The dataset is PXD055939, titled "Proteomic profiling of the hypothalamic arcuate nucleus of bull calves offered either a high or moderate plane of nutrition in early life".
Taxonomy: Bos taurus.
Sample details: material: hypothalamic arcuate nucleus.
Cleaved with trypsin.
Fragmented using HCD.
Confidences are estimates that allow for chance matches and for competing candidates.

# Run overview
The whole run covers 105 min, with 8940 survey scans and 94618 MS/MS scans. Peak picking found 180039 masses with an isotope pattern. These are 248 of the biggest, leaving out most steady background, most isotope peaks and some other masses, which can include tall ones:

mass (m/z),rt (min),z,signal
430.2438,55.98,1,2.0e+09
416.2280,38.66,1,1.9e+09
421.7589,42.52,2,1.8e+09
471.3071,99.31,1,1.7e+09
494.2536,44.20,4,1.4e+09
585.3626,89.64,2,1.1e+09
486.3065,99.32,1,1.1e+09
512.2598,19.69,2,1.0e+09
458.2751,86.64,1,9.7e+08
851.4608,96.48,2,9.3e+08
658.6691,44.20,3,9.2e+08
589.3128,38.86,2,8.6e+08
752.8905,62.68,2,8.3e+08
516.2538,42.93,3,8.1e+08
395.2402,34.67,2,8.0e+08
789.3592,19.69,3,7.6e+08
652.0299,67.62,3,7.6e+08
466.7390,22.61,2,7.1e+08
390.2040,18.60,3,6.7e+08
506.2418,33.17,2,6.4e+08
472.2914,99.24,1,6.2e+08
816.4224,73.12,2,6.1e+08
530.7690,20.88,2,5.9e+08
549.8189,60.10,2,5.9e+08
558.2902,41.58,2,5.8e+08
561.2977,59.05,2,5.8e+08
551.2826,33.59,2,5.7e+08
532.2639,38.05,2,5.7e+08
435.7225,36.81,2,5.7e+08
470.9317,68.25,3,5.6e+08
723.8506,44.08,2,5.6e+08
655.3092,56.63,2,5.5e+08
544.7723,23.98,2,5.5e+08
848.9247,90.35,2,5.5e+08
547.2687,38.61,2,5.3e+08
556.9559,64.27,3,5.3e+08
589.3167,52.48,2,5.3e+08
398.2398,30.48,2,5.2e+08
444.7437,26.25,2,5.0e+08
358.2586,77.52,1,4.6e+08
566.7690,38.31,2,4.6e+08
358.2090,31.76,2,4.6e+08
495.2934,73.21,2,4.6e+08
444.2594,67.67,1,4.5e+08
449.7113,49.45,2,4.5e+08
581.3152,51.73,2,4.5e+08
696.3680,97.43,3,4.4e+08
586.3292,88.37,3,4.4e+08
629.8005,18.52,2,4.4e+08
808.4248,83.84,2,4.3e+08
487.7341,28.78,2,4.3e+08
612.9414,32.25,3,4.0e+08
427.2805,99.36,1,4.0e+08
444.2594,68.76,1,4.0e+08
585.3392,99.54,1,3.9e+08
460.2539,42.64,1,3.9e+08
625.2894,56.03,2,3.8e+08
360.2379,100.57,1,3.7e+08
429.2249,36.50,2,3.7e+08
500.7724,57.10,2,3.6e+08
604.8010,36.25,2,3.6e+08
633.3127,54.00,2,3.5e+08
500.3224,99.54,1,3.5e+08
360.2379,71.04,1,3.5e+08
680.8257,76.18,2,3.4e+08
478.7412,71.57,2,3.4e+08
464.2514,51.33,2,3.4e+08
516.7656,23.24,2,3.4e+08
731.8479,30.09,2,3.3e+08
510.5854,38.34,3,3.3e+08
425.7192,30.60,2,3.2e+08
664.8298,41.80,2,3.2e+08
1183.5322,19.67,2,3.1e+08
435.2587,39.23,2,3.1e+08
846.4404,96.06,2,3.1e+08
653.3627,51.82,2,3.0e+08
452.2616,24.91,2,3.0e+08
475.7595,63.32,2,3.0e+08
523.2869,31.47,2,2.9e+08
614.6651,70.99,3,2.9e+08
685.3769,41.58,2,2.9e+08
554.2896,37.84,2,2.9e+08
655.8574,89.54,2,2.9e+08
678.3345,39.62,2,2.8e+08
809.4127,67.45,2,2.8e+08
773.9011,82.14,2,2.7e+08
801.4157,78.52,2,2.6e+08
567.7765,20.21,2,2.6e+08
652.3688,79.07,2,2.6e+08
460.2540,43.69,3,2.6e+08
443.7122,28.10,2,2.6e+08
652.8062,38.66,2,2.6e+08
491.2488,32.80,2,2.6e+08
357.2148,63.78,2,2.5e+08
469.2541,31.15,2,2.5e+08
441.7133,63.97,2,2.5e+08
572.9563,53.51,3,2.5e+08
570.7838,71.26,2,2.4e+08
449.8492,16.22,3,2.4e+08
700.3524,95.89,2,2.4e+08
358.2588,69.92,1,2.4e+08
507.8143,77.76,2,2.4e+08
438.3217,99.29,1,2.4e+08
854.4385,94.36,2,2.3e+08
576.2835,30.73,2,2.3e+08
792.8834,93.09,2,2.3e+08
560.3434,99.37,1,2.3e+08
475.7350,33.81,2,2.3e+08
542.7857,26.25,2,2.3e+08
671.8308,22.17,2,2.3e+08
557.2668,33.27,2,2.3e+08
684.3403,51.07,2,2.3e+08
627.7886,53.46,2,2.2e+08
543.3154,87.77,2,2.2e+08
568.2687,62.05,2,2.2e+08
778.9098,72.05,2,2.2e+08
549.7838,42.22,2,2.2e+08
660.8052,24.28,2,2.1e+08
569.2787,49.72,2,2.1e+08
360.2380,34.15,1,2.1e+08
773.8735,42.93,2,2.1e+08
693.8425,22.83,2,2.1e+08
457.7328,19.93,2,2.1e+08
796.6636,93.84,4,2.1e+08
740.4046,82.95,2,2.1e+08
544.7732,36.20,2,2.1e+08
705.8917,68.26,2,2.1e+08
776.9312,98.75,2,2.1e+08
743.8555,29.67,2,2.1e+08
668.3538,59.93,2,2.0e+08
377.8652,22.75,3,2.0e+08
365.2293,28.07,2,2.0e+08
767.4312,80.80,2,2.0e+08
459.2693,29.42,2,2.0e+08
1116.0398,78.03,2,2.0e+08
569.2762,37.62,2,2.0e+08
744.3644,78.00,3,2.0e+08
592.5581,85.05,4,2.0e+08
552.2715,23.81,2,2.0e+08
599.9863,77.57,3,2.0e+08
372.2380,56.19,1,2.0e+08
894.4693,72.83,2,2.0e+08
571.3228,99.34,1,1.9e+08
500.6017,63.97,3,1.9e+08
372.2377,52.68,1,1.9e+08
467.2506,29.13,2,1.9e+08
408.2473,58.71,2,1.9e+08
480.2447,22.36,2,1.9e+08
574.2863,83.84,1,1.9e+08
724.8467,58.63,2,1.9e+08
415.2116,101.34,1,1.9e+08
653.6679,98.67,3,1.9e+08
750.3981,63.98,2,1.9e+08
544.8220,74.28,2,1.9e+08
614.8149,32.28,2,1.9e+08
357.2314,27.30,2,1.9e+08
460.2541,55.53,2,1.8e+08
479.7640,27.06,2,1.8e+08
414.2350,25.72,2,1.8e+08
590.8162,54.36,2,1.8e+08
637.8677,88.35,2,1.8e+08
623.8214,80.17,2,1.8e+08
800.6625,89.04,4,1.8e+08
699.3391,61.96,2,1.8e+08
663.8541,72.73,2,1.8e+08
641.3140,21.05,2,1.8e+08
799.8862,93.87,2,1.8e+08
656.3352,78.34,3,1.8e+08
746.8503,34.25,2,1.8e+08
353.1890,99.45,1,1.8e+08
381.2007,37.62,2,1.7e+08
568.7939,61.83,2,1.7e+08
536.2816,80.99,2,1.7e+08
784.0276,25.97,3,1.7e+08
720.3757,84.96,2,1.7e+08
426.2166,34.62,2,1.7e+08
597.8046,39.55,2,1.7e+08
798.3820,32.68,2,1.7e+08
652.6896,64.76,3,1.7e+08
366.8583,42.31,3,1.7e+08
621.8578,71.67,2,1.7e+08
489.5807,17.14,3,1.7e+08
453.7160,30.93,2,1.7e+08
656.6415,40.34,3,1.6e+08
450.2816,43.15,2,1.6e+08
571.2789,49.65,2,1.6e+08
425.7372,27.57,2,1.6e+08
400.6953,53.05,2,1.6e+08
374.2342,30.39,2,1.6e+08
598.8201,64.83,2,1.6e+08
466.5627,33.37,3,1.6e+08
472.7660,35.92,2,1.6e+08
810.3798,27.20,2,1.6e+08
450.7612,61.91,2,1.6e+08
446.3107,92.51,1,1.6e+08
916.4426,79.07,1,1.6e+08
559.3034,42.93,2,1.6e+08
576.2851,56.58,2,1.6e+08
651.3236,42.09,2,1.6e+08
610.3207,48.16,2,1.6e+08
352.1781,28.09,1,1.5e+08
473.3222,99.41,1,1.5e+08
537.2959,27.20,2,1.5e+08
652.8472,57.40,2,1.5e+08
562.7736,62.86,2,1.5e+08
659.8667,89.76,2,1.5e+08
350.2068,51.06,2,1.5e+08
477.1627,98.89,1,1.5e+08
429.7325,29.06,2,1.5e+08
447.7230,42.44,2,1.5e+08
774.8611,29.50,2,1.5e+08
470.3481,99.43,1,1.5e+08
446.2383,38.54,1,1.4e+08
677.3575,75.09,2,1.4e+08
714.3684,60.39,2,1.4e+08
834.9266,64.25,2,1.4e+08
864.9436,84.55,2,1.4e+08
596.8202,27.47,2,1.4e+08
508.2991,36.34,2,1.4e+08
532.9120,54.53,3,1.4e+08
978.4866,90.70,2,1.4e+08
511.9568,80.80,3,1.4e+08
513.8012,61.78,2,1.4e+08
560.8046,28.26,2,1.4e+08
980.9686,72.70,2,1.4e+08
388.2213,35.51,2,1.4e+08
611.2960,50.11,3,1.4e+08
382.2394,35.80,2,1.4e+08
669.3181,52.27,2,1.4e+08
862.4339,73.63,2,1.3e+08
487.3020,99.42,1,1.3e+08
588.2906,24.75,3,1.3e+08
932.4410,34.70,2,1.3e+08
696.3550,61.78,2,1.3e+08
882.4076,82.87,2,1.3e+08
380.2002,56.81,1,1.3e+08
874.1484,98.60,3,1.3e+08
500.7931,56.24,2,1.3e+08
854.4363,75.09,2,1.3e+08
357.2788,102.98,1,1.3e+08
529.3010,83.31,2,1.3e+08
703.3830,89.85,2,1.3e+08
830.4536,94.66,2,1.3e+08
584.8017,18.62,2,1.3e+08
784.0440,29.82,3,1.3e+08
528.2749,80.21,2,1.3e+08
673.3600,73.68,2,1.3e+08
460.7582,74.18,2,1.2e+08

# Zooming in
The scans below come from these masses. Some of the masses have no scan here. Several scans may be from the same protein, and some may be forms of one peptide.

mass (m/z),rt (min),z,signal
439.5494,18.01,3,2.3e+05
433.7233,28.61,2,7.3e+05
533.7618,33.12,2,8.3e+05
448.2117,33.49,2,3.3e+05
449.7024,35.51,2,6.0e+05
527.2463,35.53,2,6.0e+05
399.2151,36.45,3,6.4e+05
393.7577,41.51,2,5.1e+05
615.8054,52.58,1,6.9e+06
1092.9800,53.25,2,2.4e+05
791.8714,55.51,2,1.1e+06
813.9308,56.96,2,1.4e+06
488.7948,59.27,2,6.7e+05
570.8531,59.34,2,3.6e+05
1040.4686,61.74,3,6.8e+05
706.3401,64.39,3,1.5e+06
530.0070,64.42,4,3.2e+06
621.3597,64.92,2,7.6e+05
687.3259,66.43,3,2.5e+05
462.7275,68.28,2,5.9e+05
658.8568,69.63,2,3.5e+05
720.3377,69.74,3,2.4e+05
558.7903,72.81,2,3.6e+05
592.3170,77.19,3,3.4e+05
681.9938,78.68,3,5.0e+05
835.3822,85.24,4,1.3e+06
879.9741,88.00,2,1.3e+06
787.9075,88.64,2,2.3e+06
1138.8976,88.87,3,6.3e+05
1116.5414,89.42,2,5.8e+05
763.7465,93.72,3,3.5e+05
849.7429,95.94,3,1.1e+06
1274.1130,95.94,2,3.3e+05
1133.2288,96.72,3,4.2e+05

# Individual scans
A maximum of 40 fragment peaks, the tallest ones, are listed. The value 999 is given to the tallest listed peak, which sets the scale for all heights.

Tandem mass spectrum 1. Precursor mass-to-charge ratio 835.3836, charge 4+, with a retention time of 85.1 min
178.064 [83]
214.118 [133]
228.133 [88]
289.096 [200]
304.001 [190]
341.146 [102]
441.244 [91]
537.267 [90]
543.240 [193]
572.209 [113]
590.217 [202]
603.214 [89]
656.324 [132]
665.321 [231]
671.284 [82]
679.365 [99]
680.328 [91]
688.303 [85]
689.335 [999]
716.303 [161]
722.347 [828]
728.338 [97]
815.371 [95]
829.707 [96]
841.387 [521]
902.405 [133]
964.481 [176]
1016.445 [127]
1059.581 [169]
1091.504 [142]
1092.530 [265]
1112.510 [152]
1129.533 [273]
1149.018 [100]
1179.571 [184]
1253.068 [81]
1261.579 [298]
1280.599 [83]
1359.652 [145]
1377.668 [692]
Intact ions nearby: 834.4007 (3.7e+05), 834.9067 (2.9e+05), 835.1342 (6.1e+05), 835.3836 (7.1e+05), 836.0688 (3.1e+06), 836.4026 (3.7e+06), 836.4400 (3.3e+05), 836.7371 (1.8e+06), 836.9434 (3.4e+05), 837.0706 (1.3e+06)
Top candidate: C(cam)QQEGLVPQDGPEDERDHWQQFYFLSK via the M+2 peak (confidence 0.60) or something else (confidence 0.40)
Source protein: F-box only protein 2 (FBXO2, Q17QK6), if the peptide is right
Labelled peaks:
- 1091.504: y17(2+)
- 1149.018: y18(2+)
- 1261.579: y20(2+)
- 841.387: y20(3+)
- 289.096: b2
- 603.214: b5
- 716.303: b6
- 815.371: b7
- 1253.068: y20-NH3(2+)
- 341.146: int. PQD

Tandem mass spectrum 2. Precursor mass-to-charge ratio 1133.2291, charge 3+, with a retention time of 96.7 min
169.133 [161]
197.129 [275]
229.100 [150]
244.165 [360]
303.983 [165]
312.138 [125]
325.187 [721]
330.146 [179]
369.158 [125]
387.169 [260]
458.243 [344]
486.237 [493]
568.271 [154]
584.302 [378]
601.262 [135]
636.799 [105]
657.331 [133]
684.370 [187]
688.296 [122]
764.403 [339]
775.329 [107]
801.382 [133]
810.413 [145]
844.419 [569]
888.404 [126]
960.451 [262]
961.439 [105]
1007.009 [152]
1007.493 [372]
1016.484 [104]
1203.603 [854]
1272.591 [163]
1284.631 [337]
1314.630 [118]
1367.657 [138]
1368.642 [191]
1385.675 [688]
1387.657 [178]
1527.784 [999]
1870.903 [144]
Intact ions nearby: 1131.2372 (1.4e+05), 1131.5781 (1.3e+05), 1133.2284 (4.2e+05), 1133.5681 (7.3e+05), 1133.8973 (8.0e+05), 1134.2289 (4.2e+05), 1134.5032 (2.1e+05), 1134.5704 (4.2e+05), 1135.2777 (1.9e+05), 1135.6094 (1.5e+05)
Top candidate: QQLQSPFEGQEIPMTGVPVQPVYPYPQDPK (confidence 0.90)
Source protein: Shisa family member 4 (SHISA4, A0AAA9S8J2)
Labelled peaks:
- 244.165: y2
- 584.302: y5
- 844.419: y7
- 1007.493: y8
- 1203.603: y10
- 1527.784: y13
- 764.403: y13(2+)
- 1007.009: y18(2+)
- 1272.591: b11
- 1385.675: b12
- 1870.903: b17
- 1314.630: y11-NH3
- 657.331: y11-H2O(2+)
- 568.271: b5-NH3
- 1367.657: b12-H2O
- 1368.642: b12-NH3
- 169.133: int. VP-CO
- 197.129: int. VP
- 229.100: int. PM
- 312.138: int. PMT-H2O
- 325.187: int. PVQ
- 330.146: int. PMT
- 387.169: int. PMTG
- 486.237: int. PYPQ
- 601.262: int. PYPQD
- 684.370: int. PVQPVY
- 688.296: int. PFEGQE

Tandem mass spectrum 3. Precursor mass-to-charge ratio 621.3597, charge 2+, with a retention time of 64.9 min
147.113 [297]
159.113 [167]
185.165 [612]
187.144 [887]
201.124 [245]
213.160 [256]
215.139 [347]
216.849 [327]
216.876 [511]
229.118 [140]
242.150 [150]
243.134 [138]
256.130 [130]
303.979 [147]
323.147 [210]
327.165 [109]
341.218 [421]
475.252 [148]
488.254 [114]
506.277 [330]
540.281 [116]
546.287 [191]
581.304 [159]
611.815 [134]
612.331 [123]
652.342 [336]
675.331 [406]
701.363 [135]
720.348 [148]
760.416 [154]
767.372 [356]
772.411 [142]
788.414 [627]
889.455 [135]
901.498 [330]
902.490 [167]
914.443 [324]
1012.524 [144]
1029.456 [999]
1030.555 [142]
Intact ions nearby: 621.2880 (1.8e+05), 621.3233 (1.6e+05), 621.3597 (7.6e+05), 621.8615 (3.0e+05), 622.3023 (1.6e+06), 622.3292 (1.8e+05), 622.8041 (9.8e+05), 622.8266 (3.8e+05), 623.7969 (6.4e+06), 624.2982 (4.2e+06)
Top candidate: LVQLLEAAQEK (confidence 0.99)
Source protein: Periplakin (PPL, F1N2K8)
Labelled peaks:
- 147.113: y1
- 475.252: y4
- 546.287: y5
- 675.331: y6
- 788.414: y7
- 901.498: y8
- 213.160: b2
- 341.218: b3
- 1012.524: y9-NH3
- 506.277: y9-H2O(2+)
- 185.165: a2
Probable co-eluting peptide: TIDFDAYSVGR/2 at m/z 622.30, with b2 215.139, y5 581.304, y6 652.342, y7 767.372, y8 914.443

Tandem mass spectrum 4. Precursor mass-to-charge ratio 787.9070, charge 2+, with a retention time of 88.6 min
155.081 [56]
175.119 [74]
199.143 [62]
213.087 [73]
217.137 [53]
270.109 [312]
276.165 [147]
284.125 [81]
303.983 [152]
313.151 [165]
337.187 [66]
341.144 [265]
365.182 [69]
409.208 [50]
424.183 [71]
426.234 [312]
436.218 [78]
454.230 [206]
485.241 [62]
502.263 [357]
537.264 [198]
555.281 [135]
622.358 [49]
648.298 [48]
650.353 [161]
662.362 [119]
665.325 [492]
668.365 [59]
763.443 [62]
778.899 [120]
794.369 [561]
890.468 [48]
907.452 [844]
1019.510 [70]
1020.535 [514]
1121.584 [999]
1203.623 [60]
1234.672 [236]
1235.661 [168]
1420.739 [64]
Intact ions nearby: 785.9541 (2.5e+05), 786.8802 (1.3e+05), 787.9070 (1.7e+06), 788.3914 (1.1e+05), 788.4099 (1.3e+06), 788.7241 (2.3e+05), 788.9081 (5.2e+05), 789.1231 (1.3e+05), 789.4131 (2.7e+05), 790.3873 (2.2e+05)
Top candidate: GPDALTLLEYPETR (confidence 0.99)
Source protein: CDK5 regulatory subunit associated protein 3 (CDK5RAP3, Q0VCV3)
Labelled peaks:
- 175.119: y1
- 276.165: y2
- 502.263: y4
- 665.325: y5
- 794.369: y6
- 907.452: y7
- 1020.535: y8
- 1121.584: y9
- 1234.672: y10
- 1420.739: y12
- 155.081: b2
- 270.109: b3
- 341.144: b4
- 454.230: b5
- 555.281: b6
- 668.365: b7
- 485.241: y4-NH3
- 648.298: y5-NH3
- 436.218: b5-H2O
- 537.264: b6-H2O
- 650.353: b7-H2O
- 763.443: b8-H2O
- 313.151: a4
- 426.234: a5
- 778.899: prec-H2O(2+)
- 213.087: int. PD
- 284.125: int. PDA

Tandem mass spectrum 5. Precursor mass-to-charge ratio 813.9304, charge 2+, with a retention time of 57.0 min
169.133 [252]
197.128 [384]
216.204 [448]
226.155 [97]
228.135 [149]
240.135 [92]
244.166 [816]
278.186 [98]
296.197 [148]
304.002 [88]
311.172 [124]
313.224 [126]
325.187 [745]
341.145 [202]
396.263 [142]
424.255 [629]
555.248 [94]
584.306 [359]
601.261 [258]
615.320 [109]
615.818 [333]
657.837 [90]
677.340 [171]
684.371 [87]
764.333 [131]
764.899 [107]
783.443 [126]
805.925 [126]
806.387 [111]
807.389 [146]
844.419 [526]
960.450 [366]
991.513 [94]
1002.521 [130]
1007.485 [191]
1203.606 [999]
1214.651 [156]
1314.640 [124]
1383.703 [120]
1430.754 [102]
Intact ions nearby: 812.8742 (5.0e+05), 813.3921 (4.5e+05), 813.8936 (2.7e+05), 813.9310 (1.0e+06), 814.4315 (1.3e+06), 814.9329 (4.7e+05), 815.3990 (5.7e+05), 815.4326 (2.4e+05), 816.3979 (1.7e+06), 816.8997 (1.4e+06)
Relative to scan 2, this peptide measures about 1770.82 Da lighter. Shared peaks include that scan's y2, y5, y7, y8 and y10.
Top candidate: VPVQPVYPYPQDPK (confidence 0.99)
Source protein: Shisa family member 4 (SHISA4, A0AAA9S8J2)
Labelled peaks:
- 244.166: y2
- 584.306: y5
- 844.419: y7
- 1007.485: y8
- 1203.606: y10
- 197.128: b2
- 296.197: b3
- 424.255: b4
- 783.443: b7
- 1383.703: b12
- 226.155: y2-H2O
- 1314.640: y11-NH3
- 278.186: b3-H2O
- 169.133: a2
- 396.263: a4
- 228.135: int. VQ
- 325.187: int. PVQ
- 341.145: int. PQD
- 601.261: int. PYPQD
- 684.371: int. PVQPVY

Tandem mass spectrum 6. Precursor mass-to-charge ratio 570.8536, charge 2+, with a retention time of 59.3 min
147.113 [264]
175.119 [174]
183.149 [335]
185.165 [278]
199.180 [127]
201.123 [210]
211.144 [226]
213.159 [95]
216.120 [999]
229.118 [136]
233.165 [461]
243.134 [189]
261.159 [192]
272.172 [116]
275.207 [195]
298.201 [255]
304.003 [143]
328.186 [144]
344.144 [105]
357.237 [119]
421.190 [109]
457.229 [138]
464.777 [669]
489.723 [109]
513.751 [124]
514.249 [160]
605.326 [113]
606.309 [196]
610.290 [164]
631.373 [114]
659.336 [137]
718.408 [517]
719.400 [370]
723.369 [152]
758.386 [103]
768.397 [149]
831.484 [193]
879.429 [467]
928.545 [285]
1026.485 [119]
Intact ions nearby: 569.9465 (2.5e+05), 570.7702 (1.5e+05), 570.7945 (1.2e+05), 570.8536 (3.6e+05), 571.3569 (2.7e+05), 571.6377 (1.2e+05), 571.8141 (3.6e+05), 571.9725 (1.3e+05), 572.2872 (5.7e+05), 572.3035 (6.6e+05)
Top candidate: LVPLSGSQIVK (confidence 0.99)
Source protein: DNA-directed RNA polymerase I subunit RPA34 (POLR1G, F6QVL1)
Labelled peaks:
- 147.113: y1
- 631.373: y6
- 718.408: y7
- 831.484: y8
- 928.545: y9
- 464.777: y9(2+)
- 213.159: b2
- 185.165: a2

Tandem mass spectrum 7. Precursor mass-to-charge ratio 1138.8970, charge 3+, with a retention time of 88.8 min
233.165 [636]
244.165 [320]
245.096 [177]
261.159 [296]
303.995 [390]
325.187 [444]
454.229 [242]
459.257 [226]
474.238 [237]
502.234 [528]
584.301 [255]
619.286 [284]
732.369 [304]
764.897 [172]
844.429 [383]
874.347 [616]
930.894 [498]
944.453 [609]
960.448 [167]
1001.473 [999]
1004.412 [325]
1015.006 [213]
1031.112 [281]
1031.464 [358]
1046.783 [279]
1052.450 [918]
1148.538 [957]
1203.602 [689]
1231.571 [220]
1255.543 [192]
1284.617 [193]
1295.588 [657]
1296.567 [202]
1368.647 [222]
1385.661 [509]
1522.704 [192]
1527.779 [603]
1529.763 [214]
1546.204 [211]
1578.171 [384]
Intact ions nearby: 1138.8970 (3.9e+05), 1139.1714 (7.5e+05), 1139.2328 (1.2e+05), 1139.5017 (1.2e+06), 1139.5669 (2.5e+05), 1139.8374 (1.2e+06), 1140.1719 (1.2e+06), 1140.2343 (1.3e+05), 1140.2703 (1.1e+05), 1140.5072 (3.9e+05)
Top candidate: QQLQSPFEGQEIPM(ox)TGVPVQPVYPYPQDPK via the M+1 peak (confidence 0.50) or QQLQSPFEGQEIP(ox)MTGVPVQPVYPYPQDPK via the M+1 peak (confidence 0.10) or something else (confidence 0.40)
Source protein: Shisa family member 4 (SHISA4, A0AAA9S8J2), if the peptide is right
Labelled peaks, assuming the first:
- 244.165: y2
- 584.301: y5
- 1203.602: y10
- 1527.779: y13
- 1015.006: y18(2+)
- 1385.661: b12
- 1284.617: y23-NH3(2+)
- 1368.647: b12-NH3
- 325.187: int. PVQ
- 502.234: int. PM(ox)TGV

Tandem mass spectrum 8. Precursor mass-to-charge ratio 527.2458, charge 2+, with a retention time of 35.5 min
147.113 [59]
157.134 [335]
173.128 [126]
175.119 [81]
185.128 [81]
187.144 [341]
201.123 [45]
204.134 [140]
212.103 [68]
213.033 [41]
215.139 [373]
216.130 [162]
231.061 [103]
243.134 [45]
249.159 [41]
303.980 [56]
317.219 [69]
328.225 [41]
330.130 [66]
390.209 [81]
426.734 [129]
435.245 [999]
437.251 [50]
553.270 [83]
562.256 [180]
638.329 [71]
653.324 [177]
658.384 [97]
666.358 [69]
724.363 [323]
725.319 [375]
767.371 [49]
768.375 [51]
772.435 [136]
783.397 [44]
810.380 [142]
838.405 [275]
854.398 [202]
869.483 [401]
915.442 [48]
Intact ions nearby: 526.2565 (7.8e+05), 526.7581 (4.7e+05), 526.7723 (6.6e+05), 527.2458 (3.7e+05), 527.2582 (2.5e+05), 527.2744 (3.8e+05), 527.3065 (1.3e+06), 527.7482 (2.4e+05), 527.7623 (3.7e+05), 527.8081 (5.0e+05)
Top candidate: DDVASEVYR (confidence 0.90)
Source protein: GPI-anchor transamidase component PIGS (PIGS, Q3SZL5)
Labelled peaks:
- 175.119: y1
- 437.251: y3
- 653.324: y5
- 724.363: y6
- 231.061: b2
- 330.130: b3

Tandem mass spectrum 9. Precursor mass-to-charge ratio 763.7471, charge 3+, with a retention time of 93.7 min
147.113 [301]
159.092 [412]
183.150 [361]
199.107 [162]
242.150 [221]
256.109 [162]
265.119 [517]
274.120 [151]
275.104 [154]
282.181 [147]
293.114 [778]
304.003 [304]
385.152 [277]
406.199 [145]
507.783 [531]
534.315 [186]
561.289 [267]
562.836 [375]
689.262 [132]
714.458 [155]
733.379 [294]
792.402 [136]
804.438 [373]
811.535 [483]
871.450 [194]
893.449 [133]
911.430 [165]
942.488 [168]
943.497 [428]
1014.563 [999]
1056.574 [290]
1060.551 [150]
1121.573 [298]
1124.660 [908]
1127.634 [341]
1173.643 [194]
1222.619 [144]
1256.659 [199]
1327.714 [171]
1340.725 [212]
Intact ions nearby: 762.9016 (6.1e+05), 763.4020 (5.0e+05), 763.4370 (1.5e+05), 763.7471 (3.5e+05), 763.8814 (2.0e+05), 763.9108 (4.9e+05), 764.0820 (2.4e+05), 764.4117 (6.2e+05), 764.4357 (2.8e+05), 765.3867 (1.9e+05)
Top candidate: ITDPRYFLDTPQQAAAILQK (confidence 0.90)
Source protein: Putative hydroxypyruvate isomerase (HYI, E1BAZ4)
Labelled peaks:
- 147.113: y1
- 714.458: y7
- 534.315: y10(2+)
- 893.449: b7
- 1121.573: b9
- 561.289: b9(2+)
- 1222.619: b10
- 942.488: b17-H2O(2+)

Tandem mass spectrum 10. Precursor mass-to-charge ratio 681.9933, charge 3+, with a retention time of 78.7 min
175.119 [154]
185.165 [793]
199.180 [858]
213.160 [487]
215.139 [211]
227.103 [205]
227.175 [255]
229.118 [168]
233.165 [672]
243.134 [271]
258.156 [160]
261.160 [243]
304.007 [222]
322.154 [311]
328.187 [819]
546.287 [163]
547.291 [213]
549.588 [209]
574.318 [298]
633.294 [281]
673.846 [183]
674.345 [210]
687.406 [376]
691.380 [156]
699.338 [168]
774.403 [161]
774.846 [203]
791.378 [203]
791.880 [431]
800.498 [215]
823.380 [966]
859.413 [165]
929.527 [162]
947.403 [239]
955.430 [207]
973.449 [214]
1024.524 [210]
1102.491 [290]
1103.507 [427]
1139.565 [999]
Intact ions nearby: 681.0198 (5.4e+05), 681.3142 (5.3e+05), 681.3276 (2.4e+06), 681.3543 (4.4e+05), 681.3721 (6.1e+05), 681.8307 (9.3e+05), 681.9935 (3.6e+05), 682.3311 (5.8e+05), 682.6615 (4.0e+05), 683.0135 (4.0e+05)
Top candidate: VLDAPGGGSMLVMEHLDM(ox)R (confidence 0.80) or VLDAPGGGSMLVM(ox)EHLDMR (confidence 0.10)
Source protein: protein-ribulosamine 3-kinase (FN3KRP, Q0P592)
Labelled peaks, assuming the first:
- 175.119: y1
- 322.154: y2
- 947.403: y7
- 774.846: y14(2+)
- 823.380: y15(2+)
- 213.160: b2
- 328.187: b3
- 258.156: y2-CH4SO
- 791.378: y15-CH4SO(2+)
- 185.165: a2

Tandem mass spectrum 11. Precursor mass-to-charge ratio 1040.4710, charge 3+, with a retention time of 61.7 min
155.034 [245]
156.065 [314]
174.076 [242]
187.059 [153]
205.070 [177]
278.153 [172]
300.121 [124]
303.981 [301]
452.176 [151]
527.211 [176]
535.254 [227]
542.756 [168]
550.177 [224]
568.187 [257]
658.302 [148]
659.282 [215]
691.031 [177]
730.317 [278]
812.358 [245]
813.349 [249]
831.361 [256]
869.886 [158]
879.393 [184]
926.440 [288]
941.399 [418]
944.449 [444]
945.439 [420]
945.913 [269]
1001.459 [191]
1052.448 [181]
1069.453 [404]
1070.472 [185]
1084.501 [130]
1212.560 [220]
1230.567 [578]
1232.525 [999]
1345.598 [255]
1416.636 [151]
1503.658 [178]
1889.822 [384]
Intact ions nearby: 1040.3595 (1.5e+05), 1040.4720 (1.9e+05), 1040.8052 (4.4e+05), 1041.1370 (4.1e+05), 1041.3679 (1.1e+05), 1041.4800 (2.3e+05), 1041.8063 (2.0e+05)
Top candidate: YHGDSVATLGTQPDSSSAIYQENYEQMK (confidence 0.99)
Source protein: Methylcrotonoyl-CoA carboxylase beta chain, mitochondrial (MCCC2, E1BPP6)
Labelled peaks:
- 278.153: y2
- 535.254: y4
- 812.358: y6
- 941.399: y7
- 1069.453: y8
- 1232.525: y9
- 1345.598: y10
- 1416.636: y11
- 1503.658: y12
- 1889.822: y16
- 659.282: b6
- 730.317: b7
- 831.361: b8
- 944.449: b9
- 1001.459: b10
- 1230.567: b12
- 1052.448: y8-NH3
- 813.349: b8-H2O
- 926.440: b9-H2O
- 1084.501: b11-H2O
- 542.756: b11-H2O(2+)
- 1212.560: b12-H2O
- 879.393: b18-NH3(2+)
- 300.121: int. PDS

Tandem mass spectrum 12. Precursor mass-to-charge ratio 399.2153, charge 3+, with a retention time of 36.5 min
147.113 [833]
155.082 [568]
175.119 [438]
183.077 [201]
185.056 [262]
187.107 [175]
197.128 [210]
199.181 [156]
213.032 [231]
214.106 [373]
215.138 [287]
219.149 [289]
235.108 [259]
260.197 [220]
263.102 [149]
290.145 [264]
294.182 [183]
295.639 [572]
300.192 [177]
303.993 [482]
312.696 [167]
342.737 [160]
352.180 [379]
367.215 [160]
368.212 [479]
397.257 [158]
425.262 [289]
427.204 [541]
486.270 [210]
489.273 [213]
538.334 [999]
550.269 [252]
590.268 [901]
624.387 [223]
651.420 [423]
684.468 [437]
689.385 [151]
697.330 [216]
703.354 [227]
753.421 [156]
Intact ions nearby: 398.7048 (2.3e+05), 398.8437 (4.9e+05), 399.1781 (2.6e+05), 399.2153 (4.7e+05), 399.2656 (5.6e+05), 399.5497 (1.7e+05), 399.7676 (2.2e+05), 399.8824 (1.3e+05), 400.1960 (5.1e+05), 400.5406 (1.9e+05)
Top candidate: EAELEVQHLK (confidence 0.99)
Source protein: Periplakin (PPL, F1N2K8)
Labelled peaks:
- 147.113: y1
- 260.197: y2
- 397.257: y3
- 624.387: y5
- 312.696: y5(2+)
- 753.421: y6
- 368.212: y6-H2O(2+)
- 489.273: y8-H2O(2+)
- 183.077: b2-H2O

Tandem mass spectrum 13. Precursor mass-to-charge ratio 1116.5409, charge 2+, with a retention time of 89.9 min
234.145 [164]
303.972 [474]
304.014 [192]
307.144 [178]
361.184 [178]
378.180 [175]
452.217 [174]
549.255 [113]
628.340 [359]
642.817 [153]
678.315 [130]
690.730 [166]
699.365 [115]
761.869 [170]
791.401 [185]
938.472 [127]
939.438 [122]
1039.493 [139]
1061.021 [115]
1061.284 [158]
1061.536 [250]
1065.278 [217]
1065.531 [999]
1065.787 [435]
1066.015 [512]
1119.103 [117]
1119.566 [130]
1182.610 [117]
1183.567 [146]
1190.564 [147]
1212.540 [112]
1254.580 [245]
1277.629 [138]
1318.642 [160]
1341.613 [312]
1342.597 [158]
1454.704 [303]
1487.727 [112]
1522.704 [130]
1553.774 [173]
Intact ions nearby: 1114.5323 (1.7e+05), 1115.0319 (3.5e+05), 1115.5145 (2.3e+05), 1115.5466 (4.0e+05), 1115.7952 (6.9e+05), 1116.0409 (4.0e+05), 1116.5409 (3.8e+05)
Top candidate: no reliable match

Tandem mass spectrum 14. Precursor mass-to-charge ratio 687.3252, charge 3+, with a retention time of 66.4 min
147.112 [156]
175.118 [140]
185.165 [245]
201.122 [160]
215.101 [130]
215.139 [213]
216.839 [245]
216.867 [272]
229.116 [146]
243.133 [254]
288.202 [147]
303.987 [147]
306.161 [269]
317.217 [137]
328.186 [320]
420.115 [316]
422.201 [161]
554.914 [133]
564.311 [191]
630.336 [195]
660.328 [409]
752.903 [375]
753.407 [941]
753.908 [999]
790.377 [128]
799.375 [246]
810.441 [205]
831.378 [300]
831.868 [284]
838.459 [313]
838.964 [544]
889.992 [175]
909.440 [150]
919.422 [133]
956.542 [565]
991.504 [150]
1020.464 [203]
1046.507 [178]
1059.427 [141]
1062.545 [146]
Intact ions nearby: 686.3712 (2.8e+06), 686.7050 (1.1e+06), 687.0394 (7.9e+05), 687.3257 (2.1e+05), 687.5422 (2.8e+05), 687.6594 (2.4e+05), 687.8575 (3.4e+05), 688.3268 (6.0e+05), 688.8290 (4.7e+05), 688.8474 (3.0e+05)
Top candidate: VLDAPGGGSM(ox)LVM(ox)EHLDMR (confidence 0.55) or something else (confidence 0.45)
Source protein: protein-ribulosamine 3-kinase (FN3KRP, Q0P592), if the peptide is right
Labelled peaks:
- 175.118: y1
- 306.161: y2
- 831.378: y15(2+)
- 328.186: b3
- 799.375: y15-CH4SO(2+)
- 185.165: a2

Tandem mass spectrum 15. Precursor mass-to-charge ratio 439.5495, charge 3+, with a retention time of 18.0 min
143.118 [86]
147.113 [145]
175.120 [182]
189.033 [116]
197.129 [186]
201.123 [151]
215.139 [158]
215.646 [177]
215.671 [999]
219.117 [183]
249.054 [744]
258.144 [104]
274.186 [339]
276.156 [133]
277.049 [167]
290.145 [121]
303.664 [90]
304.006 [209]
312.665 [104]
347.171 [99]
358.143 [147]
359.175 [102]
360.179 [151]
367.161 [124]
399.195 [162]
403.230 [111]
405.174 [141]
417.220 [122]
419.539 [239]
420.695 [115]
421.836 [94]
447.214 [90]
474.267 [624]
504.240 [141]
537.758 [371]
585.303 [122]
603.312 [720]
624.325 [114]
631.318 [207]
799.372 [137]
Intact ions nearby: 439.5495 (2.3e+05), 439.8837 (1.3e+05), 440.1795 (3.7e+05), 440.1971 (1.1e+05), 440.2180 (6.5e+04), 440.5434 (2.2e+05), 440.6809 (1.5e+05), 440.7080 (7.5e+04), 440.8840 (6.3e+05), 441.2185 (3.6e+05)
Top candidate: EKM(ox)M(ox)YKAIDR (confidence 0.99)
Source protein: Interferon-induced helicase C domain-containing protein 1 (A0A5H2Q774)
Labelled peaks:
- 175.120: y1
- 290.145: y2
- 403.230: y3
- 474.267: y4
- 258.144: b2
- 358.143: b5(2+)

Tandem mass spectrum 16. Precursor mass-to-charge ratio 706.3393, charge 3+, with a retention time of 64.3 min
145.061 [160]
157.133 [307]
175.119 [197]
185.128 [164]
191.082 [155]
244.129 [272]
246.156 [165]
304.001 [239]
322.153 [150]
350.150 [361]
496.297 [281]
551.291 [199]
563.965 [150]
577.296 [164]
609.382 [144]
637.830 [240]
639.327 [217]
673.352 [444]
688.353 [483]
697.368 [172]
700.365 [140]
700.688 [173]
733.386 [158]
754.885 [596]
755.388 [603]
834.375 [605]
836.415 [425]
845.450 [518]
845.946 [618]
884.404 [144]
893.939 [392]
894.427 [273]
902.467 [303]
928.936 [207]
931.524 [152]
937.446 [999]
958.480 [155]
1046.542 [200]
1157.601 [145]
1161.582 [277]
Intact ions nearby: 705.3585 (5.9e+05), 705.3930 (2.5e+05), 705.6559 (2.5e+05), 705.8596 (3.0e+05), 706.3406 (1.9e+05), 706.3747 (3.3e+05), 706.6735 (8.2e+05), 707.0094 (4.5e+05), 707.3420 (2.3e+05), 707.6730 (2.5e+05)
Top candidate: SGVSDYYALDDNHALHLAR (confidence 0.99)
Source protein: Methylcrotonoyl-CoA carboxylase beta chain, mitochondrial (MCCC2, E1BPP6)
Labelled peaks:
- 175.119: y1
- 246.156: y2
- 496.297: y4
- 609.382: y5
- 931.524: y8
- 1046.542: y9
- 1161.582: y10
- 637.830: y11(2+)
- 673.352: y12(2+)
- 754.885: y13(2+)
- 836.415: y14(2+)
- 893.939: y15(2+)
- 937.446: y16(2+)
- 145.061: b2
- 244.129: b3
- 928.936: y16-NH3(2+)
- 157.133: int. AL-CO
- 185.128: int. AL
- 755.388: y13(2+) 13C

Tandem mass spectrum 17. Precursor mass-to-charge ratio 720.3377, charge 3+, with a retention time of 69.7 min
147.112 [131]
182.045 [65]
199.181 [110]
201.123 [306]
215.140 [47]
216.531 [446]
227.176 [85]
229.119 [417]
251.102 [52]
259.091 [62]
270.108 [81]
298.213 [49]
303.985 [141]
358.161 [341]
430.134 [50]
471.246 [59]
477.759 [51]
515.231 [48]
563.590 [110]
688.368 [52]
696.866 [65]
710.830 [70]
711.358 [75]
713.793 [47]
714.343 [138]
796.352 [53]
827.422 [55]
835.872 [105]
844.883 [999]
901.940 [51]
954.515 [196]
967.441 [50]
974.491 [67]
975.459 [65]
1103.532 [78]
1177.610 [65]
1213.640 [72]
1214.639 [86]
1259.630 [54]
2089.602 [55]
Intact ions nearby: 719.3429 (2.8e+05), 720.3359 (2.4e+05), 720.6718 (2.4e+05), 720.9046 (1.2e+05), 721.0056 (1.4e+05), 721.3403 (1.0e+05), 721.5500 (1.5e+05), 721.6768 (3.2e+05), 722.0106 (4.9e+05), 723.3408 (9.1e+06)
Top candidate: VEELPGDC(cam)GVEFIHDESVK (confidence 0.99)
Source protein: F-box only protein 2 (FBXO2, Q17QK6)
Labelled peaks:
- 147.112: y1
- 714.343: y6
- 827.422: y7
- 974.491: y8
- 1103.532: y9
- 1259.630: y11
- 796.352: y14(2+)
- 844.883: y15(2+)
- 229.119: b2
- 358.161: b3
- 471.246: b4
- 835.872: y15-H2O(2+)
- 201.123: a2
- 259.091: int. EE
- 270.108: int. PGD

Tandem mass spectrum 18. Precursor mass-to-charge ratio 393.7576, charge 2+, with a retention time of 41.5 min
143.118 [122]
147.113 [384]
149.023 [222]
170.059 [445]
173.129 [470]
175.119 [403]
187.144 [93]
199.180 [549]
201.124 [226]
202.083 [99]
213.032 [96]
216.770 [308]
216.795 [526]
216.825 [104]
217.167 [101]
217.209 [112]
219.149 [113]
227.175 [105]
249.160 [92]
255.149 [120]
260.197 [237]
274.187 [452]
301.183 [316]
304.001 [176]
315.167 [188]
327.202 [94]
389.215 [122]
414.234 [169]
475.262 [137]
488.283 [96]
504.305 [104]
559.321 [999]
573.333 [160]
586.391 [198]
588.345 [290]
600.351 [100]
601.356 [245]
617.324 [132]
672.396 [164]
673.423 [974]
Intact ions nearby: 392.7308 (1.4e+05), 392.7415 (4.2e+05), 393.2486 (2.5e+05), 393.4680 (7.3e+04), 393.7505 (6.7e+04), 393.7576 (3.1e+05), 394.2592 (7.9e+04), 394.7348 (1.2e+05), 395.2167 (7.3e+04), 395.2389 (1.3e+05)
Top candidate: ISNIVIK (confidence 0.85) or something else (confidence 0.15)
Source protein: GPI-anchor transamidase component PIGS (PIGS, Q3SZL5)
Labelled peaks:
- 147.113: y1
- 260.197: y2
- 586.391: y5
- 673.423: y6
- 201.124: b2
- 315.167: b3
- 173.129: a2
- 327.202: int. NIV
- 414.234: int. SNIV

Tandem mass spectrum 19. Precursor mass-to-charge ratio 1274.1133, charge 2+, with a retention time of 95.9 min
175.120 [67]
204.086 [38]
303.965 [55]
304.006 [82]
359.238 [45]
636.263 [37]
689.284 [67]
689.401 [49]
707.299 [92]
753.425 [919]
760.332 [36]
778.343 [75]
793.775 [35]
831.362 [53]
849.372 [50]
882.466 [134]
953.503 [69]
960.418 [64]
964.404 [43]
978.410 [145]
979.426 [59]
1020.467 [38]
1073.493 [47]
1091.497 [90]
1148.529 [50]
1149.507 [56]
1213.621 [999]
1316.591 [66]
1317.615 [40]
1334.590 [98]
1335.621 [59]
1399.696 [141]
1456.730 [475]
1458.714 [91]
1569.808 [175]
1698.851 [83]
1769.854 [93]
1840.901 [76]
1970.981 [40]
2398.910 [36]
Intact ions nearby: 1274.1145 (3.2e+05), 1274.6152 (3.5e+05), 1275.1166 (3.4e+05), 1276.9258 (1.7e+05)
Top candidate: AAGSSGFEAAEIGWPYAEPPEALAR (confidence 0.99)
Source protein: Putative hydroxypyruvate isomerase (HYI, E1BAZ4)
Labelled peaks:
- 175.120: y1
- 359.238: y3
- 753.425: y7
- 882.466: y8
- 953.503: y9
- 1213.621: y11
- 1399.696: y12
- 1456.730: y13
- 1569.808: y14
- 1698.851: y15
- 1769.854: y16
- 1840.901: y17
- 707.299: b8
- 778.343: b9
- 849.372: b10
- 978.410: b11
- 1091.497: b12
- 1148.529: b13
- 1334.590: b14
- 689.284: b8-H2O
- 760.332: b9-H2O
- 831.362: b10-H2O
- 960.418: b11-H2O
- 1073.493: b12-H2O
- 1316.591: b14-H2O

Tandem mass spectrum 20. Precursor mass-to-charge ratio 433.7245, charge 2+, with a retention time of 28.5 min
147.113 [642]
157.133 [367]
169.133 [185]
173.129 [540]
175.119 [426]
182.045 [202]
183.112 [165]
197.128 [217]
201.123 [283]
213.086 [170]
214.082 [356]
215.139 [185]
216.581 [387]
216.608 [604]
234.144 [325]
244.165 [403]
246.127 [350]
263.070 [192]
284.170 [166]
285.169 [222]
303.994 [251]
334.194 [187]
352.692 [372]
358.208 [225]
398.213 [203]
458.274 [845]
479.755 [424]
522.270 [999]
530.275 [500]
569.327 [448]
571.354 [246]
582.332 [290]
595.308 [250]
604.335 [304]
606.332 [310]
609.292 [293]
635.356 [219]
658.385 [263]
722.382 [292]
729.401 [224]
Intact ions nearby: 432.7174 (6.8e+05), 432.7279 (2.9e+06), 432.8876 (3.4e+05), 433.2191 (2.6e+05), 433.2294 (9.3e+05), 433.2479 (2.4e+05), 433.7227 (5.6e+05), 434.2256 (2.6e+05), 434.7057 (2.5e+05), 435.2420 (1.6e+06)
Top candidate: GSSLSIM(ox)R (confidence 0.99)
Source protein: protein-ribulosamine 3-kinase (FN3KRP, Q0P592)
Labelled peaks:
- 175.119: y1
- 522.270: y4
- 635.356: y5
- 722.382: y6
- 458.274: y4-CH4SO
- 571.354: y5-CH4SO
- 658.385: y6-CH4SO
- 352.692: y6-H2O(2+)
- 214.082: b3-H2O

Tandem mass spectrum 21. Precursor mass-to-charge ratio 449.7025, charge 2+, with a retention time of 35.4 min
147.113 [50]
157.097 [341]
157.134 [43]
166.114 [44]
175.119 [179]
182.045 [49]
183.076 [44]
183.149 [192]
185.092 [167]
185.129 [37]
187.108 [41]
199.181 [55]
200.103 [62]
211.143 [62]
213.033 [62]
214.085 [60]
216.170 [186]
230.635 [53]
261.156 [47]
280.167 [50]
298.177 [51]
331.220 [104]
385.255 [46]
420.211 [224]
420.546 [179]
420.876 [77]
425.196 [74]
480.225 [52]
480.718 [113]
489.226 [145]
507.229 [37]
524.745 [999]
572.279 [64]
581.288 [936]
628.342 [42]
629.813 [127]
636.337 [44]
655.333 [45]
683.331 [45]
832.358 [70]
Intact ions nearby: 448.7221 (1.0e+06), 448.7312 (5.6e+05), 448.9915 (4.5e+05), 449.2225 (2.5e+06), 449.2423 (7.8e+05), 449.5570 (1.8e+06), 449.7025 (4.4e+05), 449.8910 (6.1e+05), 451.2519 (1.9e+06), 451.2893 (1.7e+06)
Top candidate: DM(ox)DFLNK (confidence 0.90)
Source protein: Phosphatidylinositol 5-phosphate 4-kinase type-2 gamma (PIP4K2C, Q0P5F7)
Labelled peaks:
- 147.113: y1
- 261.156: y2
- 636.337: y5

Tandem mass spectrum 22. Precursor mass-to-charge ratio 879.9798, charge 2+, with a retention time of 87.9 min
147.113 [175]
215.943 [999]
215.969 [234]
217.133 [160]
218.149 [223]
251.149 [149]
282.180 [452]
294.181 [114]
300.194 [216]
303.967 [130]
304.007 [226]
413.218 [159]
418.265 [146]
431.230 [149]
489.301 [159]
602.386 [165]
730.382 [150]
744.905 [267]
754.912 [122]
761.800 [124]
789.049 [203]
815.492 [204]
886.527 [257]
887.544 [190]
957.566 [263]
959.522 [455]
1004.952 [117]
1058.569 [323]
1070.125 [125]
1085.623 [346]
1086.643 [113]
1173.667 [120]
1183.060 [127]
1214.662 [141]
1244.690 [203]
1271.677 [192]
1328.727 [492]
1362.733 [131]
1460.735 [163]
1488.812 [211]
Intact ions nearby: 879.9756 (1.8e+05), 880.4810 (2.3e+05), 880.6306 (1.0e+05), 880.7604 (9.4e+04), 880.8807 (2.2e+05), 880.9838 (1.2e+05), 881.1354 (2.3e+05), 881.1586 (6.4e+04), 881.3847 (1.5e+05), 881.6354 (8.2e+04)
Top candidate: ISVMGGEQAANVLATVAK (confidence 0.90)
Source protein: Methylcrotonoyl-CoA carboxylase beta chain, mitochondrial (MCCC2, E1BPP6)
Labelled peaks:
- 147.113: y1
- 218.149: y2
- 418.265: y4
- 489.301: y5
- 602.386: y6
- 815.492: y8
- 886.527: y9
- 957.566: y10
- 1085.623: y11
- 1214.662: y12
- 1271.677: y13
- 1328.727: y14
- 730.382: y15(2+)
- 300.194: b3
- 431.230: b4
- 282.180: b3-H2O
- 413.218: b4-H2O

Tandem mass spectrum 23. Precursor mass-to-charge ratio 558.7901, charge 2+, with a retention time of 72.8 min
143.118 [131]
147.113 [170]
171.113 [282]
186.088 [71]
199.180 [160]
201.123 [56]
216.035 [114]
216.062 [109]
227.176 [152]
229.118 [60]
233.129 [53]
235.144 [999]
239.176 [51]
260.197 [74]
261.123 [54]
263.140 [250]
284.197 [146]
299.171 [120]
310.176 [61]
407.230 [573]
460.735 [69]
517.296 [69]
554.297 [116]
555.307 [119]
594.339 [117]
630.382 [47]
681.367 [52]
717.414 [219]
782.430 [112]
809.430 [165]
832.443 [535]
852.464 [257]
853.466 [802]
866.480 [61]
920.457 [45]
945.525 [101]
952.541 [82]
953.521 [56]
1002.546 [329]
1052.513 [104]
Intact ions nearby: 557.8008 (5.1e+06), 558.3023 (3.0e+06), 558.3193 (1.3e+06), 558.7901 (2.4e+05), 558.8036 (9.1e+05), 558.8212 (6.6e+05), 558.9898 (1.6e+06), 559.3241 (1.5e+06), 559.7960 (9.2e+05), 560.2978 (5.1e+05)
Top candidate: YSSWYVALK (confidence 0.90)
Source protein: Fibroblast growth factor 2 (FGF2, P03969)
Labelled peaks:
- 147.113: y1
- 260.197: y2
- 866.480: y7
- 953.521: y8
Probable co-eluting peptide: VALLLLDQGASPHAAAK/3 at m/z 558.99, with b2 171.113, b3 284.197, y6 594.339, y7 681.367, y9 809.430, y11 1052.513

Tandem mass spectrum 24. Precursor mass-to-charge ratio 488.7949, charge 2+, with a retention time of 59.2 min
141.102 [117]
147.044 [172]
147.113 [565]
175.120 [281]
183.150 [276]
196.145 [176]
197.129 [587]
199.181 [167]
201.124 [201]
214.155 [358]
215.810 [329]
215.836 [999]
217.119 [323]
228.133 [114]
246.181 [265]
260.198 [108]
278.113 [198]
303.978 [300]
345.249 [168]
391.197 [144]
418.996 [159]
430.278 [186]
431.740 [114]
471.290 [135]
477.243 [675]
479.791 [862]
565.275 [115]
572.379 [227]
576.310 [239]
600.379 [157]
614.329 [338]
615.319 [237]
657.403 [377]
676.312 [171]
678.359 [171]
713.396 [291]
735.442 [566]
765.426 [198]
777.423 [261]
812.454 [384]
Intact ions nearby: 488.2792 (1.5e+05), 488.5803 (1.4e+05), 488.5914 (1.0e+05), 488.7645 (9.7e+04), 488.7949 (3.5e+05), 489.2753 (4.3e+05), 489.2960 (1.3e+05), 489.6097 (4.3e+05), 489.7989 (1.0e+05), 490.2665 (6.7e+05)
Top candidate: QIYNLVVK (confidence 0.99)
Source protein: Periplakin (PPL, F1N2K8)
Labelled peaks:
- 147.113: y1
- 246.181: y2
- 345.249: y3
- 572.379: y5
- 735.442: y6
- 614.329: b5-H2O
- 615.319: b5-NH3
- 713.396: b6-H2O
- 214.155: a2
- 479.791: prec-H2O(2+)
- 391.197: int. IYN

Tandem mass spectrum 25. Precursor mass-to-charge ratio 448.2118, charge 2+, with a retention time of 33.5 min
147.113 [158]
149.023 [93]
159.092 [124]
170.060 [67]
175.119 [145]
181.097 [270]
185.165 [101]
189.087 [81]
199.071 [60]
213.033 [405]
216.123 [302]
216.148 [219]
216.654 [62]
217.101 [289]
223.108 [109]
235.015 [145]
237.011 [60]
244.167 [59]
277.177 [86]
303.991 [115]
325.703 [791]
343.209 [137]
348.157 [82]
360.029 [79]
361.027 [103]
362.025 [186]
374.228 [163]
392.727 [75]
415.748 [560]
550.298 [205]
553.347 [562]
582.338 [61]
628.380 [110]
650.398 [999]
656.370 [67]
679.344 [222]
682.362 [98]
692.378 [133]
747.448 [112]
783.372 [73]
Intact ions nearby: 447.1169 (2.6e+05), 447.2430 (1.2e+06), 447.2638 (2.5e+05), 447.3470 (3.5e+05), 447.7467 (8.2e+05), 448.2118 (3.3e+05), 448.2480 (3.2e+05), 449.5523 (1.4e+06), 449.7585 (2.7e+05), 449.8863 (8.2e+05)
Top candidate: DTEEVFR (confidence 0.90)
Source protein: Bcl-2 homologous antagonist/killer (BAK1, Q05KI7)
Labelled peaks:
- 175.119: y1
- 550.298: y4
- 679.344: y5
- 199.071: b2-H2O
- 189.087: a2
Probable co-eluting peptide: M(ox)PPPLPAR/2 at m/z 447.75, with y3 343.209, y5 553.347, y6 650.398, y7 747.448

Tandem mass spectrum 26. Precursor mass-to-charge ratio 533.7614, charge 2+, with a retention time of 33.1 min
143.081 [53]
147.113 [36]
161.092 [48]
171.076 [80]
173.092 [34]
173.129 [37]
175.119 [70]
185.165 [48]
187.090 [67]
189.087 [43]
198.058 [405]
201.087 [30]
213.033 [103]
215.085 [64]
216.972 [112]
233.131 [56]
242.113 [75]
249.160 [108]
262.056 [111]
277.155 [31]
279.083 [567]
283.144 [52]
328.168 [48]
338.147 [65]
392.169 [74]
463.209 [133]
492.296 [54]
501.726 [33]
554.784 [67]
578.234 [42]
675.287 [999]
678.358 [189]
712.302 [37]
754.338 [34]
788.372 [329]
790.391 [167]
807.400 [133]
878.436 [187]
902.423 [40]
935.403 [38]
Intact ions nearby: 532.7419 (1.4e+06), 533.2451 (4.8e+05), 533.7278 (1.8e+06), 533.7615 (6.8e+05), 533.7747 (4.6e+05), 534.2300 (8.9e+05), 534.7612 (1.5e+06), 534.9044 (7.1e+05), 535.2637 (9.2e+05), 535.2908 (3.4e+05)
Top candidate: STAEGEAFVR (confidence 0.99)
Source protein: Periplakin (PPL, F1N2K8)
Labelled peaks:
- 175.119: y1
- 492.296: y4
- 678.358: y6
- 807.400: y7
- 878.436: y8
- 189.087: b2
- 171.076: b2-H2O
- 242.113: b3-H2O
- 161.092: a2

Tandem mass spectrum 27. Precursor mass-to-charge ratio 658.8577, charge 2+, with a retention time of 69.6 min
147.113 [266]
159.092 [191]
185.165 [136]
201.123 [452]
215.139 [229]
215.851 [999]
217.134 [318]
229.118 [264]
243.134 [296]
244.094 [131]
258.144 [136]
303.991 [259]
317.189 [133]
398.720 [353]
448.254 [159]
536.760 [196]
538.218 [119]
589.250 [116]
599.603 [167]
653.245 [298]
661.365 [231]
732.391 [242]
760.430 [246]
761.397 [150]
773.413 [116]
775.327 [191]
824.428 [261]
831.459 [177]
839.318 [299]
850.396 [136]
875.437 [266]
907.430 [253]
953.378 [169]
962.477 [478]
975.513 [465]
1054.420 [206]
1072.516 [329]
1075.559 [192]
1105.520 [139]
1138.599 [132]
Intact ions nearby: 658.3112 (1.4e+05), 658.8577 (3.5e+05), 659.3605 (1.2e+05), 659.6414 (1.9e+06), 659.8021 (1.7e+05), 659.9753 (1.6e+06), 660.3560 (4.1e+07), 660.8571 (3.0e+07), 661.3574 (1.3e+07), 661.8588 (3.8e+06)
Top candidate: DILGSVSEQIQK (confidence 0.90)
Source protein: Calcium/calmodulin-dependent protein kinase type 1B (PNCK, Q0P5A8)
Labelled peaks:
- 147.113: y1
- 732.391: y6
- 831.459: y7
- 975.513: y9
- 229.118: b2
- 258.144: y2-NH3
- 201.123: a2

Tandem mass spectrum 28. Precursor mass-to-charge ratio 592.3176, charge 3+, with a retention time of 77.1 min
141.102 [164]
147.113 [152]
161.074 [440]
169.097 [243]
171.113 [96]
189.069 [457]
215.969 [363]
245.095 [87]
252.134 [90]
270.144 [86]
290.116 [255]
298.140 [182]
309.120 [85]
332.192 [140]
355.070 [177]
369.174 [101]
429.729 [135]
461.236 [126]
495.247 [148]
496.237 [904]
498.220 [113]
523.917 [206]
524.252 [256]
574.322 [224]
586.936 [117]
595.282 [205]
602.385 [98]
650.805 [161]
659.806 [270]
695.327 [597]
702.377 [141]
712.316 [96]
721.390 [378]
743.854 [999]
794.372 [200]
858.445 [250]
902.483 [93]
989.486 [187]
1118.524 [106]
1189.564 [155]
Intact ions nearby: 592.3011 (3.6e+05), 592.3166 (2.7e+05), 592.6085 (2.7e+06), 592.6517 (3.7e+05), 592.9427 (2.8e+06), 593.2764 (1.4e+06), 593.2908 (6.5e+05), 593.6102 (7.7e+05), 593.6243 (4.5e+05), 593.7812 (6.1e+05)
Top candidate: ISVM(ox)GGEQAANVLATVAK (confidence 0.60) or something else (confidence 0.40)
Source protein: Methylcrotonoyl-CoA carboxylase beta chain, mitochondrial (MCCC2, E1BPP6), if the peptide is right
Labelled peaks:
- 147.113: y1
- 602.385: y6
Probable co-eluting peptide: GMTPAEAEMHFLENAK/3 at m/z 592.61, with b2 189.069, b3 290.116, y3 332.192, y4 461.236, y5 574.322, y6 721.390, y7 858.445, y8 989.486, y9 1118.524, y10 1189.564

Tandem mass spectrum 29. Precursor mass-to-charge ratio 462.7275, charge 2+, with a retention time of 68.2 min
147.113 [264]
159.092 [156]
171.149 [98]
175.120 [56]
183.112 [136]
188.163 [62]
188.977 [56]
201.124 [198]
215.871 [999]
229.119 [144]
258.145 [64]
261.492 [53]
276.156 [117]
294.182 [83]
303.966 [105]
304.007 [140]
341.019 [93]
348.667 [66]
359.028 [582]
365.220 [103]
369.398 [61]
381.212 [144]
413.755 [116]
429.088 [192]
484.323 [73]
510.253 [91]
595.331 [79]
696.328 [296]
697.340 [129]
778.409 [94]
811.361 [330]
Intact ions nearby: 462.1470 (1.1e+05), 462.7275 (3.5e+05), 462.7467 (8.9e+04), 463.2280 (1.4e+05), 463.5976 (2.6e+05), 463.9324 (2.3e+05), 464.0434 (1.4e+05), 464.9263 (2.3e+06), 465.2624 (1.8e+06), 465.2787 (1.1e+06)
Top candidate: LDWESFK (confidence 0.99)
Source protein: Craniofacial development protein 1 (CFDP1, Q8HXY9)
Labelled peaks:
- 147.113: y1
- 294.182: y2
- 381.212: y3
- 510.253: y4
- 696.328: y5
- 348.667: y5(2+)
- 811.361: y6
- 229.119: b2
- 201.124: a2
- 159.092: immonium W

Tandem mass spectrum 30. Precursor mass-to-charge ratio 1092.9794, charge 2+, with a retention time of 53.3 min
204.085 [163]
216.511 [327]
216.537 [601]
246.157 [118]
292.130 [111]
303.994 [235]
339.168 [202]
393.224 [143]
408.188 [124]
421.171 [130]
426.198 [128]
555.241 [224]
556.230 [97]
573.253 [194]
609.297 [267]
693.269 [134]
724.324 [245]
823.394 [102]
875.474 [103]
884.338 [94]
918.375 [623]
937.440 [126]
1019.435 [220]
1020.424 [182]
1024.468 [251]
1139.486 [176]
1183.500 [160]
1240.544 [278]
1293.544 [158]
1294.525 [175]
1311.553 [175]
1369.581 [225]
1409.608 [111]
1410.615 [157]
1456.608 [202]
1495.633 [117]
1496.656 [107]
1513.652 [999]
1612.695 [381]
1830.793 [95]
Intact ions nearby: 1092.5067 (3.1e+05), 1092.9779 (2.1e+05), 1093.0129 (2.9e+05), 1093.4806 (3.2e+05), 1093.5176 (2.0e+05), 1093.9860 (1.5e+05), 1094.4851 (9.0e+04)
Top candidate: ELNSEVGSETDSNVDSEFAR (confidence 0.99)
Source protein: Dystrobrevin alpha (DTNA, A0A3Q1MGW6)
Labelled peaks:
- 246.157: y2
- 393.224: y3
- 609.297: y5
- 724.324: y6
- 823.394: y7
- 937.440: y8
- 1024.468: y9
- 1139.486: y10
- 1240.544: y11
- 1369.581: y12
- 1456.608: y13
- 1513.652: y14
- 1612.695: y15
- 573.253: b5
- 1495.633: y14-H2O
- 1019.435: y19-H2O(2+)
- 339.168: b3-H2O
- 426.198: b4-H2O
- 555.241: b5-H2O
- 556.230: b5-NH3

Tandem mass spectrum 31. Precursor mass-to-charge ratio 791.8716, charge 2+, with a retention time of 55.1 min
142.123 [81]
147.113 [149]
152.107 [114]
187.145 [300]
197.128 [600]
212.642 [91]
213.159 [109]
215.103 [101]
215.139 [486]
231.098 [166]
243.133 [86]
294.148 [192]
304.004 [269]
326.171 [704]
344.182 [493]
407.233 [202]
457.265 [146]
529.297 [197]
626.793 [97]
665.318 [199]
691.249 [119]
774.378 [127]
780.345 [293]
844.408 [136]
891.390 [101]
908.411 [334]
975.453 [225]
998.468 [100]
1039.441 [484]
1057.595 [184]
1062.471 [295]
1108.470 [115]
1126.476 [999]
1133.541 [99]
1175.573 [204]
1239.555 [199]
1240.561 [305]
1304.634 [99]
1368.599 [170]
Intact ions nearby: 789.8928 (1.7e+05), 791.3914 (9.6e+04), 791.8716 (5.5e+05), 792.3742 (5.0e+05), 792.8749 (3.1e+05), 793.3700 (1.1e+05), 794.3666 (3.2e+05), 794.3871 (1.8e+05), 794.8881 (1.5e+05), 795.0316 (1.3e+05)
Top candidate: LTELSMQDEELM(ox)K (confidence 0.99)
Source protein: Mitochondrial import inner membrane translocase subunit Tim10 (TIMM10, Q2NKR1)
Labelled peaks:
- 147.113: y1
- 294.148: y2
- 407.233: y3
- 665.318: y5
- 780.345: y6
- 908.411: y7
- 1039.441: y8
- 1126.476: y9
- 1239.555: y10
- 1368.599: y11
- 215.139: b2
- 344.182: b3
- 457.265: b4
- 844.408: y7-CH4SO
- 891.390: y7-NH3
- 1062.471: y9-CH4SO
- 1108.470: y9-H2O
- 197.128: b2-H2O
- 326.171: b3-H2O
- 187.145: a2
- 231.098: int. TE
- 243.133: int. EL

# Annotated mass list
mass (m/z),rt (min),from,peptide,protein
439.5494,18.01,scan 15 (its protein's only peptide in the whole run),EKM(ox)M(ox)YKAIDR,Interferon-induced helicase C domain-containing protein 1 (A0A5H2Q774) (rests on one peptide)
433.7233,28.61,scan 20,GSSLSIM(ox)R,FN3KRP
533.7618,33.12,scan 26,STAEGEAFVR,PPL
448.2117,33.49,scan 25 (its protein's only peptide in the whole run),DTEEVFR,BAK1 (rests on one peptide)
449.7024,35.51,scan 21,DM(ox)DFLNK,PIP4K2C
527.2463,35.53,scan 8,DDVASEVYR,PIGS
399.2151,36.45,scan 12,EAELEVQHLK,PPL
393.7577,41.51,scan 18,ISNIVIK,PIGS
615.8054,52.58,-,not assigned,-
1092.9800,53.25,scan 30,ELNSEVGSETDSNVDSEFAR,DTNA
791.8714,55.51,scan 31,LTELSMQDEELM(ox)K,TIMM10
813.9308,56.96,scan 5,VPVQPVYPYPQDPK,SHISA4
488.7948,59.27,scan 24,QIYNLVVK,PPL
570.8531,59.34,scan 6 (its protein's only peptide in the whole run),LVPLSGSQIVK,POLR1G (rests on one peptide)
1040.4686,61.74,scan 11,YHGDSVATLGTQPDSSSAIYQENYEQMK,MCCC2
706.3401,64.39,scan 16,SGVSDYYALDDNHALHLAR,MCCC2
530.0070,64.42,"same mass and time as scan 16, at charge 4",SGVSDYYALDDNHALHLAR,MCCC2
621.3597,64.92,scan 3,LVQLLEAAQEK,PPL
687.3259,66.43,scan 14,VLDAPGGGSM(ox)LVM(ox)EHLDMR (uncertain),"FN3KRP, if the peptide is right"
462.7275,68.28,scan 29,LDWESFK,CFDP1
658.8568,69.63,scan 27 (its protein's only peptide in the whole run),DILGSVSEQIQK,PNCK (rests on one peptide)
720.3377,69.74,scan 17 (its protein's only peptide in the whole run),VEELPGDC(cam)GVEFIHDESVK,FBXO2 (rests on one peptide)
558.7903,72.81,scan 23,YSSWYVALK,FGF2
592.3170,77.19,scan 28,ISVM(ox)GGEQAANVLATVAK (uncertain),"MCCC2, if the peptide is right"
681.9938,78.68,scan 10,VLDAPGGGSMLVMEHLDM(ox)R (site uncertain),FN3KRP
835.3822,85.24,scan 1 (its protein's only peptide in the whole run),C(cam)QQEGLVPQDGPEDERDHWQQFYFLSK via the M+2 peak (uncertain),"FBXO2, if the peptide is right (rests on one peptide)"
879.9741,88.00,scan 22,ISVMGGEQAANVLATVAK,MCCC2
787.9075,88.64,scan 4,GPDALTLLEYPETR,CDK5RAP3
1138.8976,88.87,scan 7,QQLQSPFEGQEIPM(ox)TGVPVQPVYPYPQDPK via the M+1 peak (only a guess),"SHISA4, if the peptide is right"
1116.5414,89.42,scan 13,not assigned,-
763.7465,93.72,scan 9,ITDPRYFLDTPQQAAAILQK,HYI
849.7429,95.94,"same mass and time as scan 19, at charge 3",AAGSSGFEAAEIGWPYAEPPEALAR,HYI
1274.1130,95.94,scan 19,AAGSSGFEAAEIGWPYAEPPEALAR,HYI
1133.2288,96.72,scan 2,QQLQSPFEGQEIPMTGVPVQPVYPYPQDPK,SHISA4

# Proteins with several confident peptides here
- Scans 2 and 5: 2 peptides of Shisa family member 4 (SHISA4, A0AAA9S8J2). These scans cover residues 257-286 of its 335 residues. Scan 7 may belong here too.
- Scans 3, 12, 24 and 26: 4 peptides of Periplakin (PPL, F1N2K8). These scans cover residues 238-245, 678-687, 712-722 and 1527-1536 of its 1871 residues.
- Scans 8 and 18: 2 peptides of GPI-anchor transamidase component PIGS (PIGS, Q3SZL5). These scans cover residues 452-467 of its 555 residues.
- Scans 9 and 19: 2 peptides of Putative hydroxypyruvate isomerase (HYI, E1BAZ4). These scans cover residues 26-50 and 156-175 of its 277 residues.
- Scans 10 and 20: 2 peptides of protein-ribulosamine 3-kinase (FN3KRP, Q0P592). These scans cover residues 76-94 and 298-305 of its 309 residues. Scan 14 may belong here too.
- Scans 11, 16 and 22: 3 peptides of Methylcrotonoyl-CoA carboxylase beta chain, mitochondrial (MCCC2, E1BPP6). These scans cover residues 23-50, 280-298 and 480-497 of its 573 residues. Scan 28 may belong here too.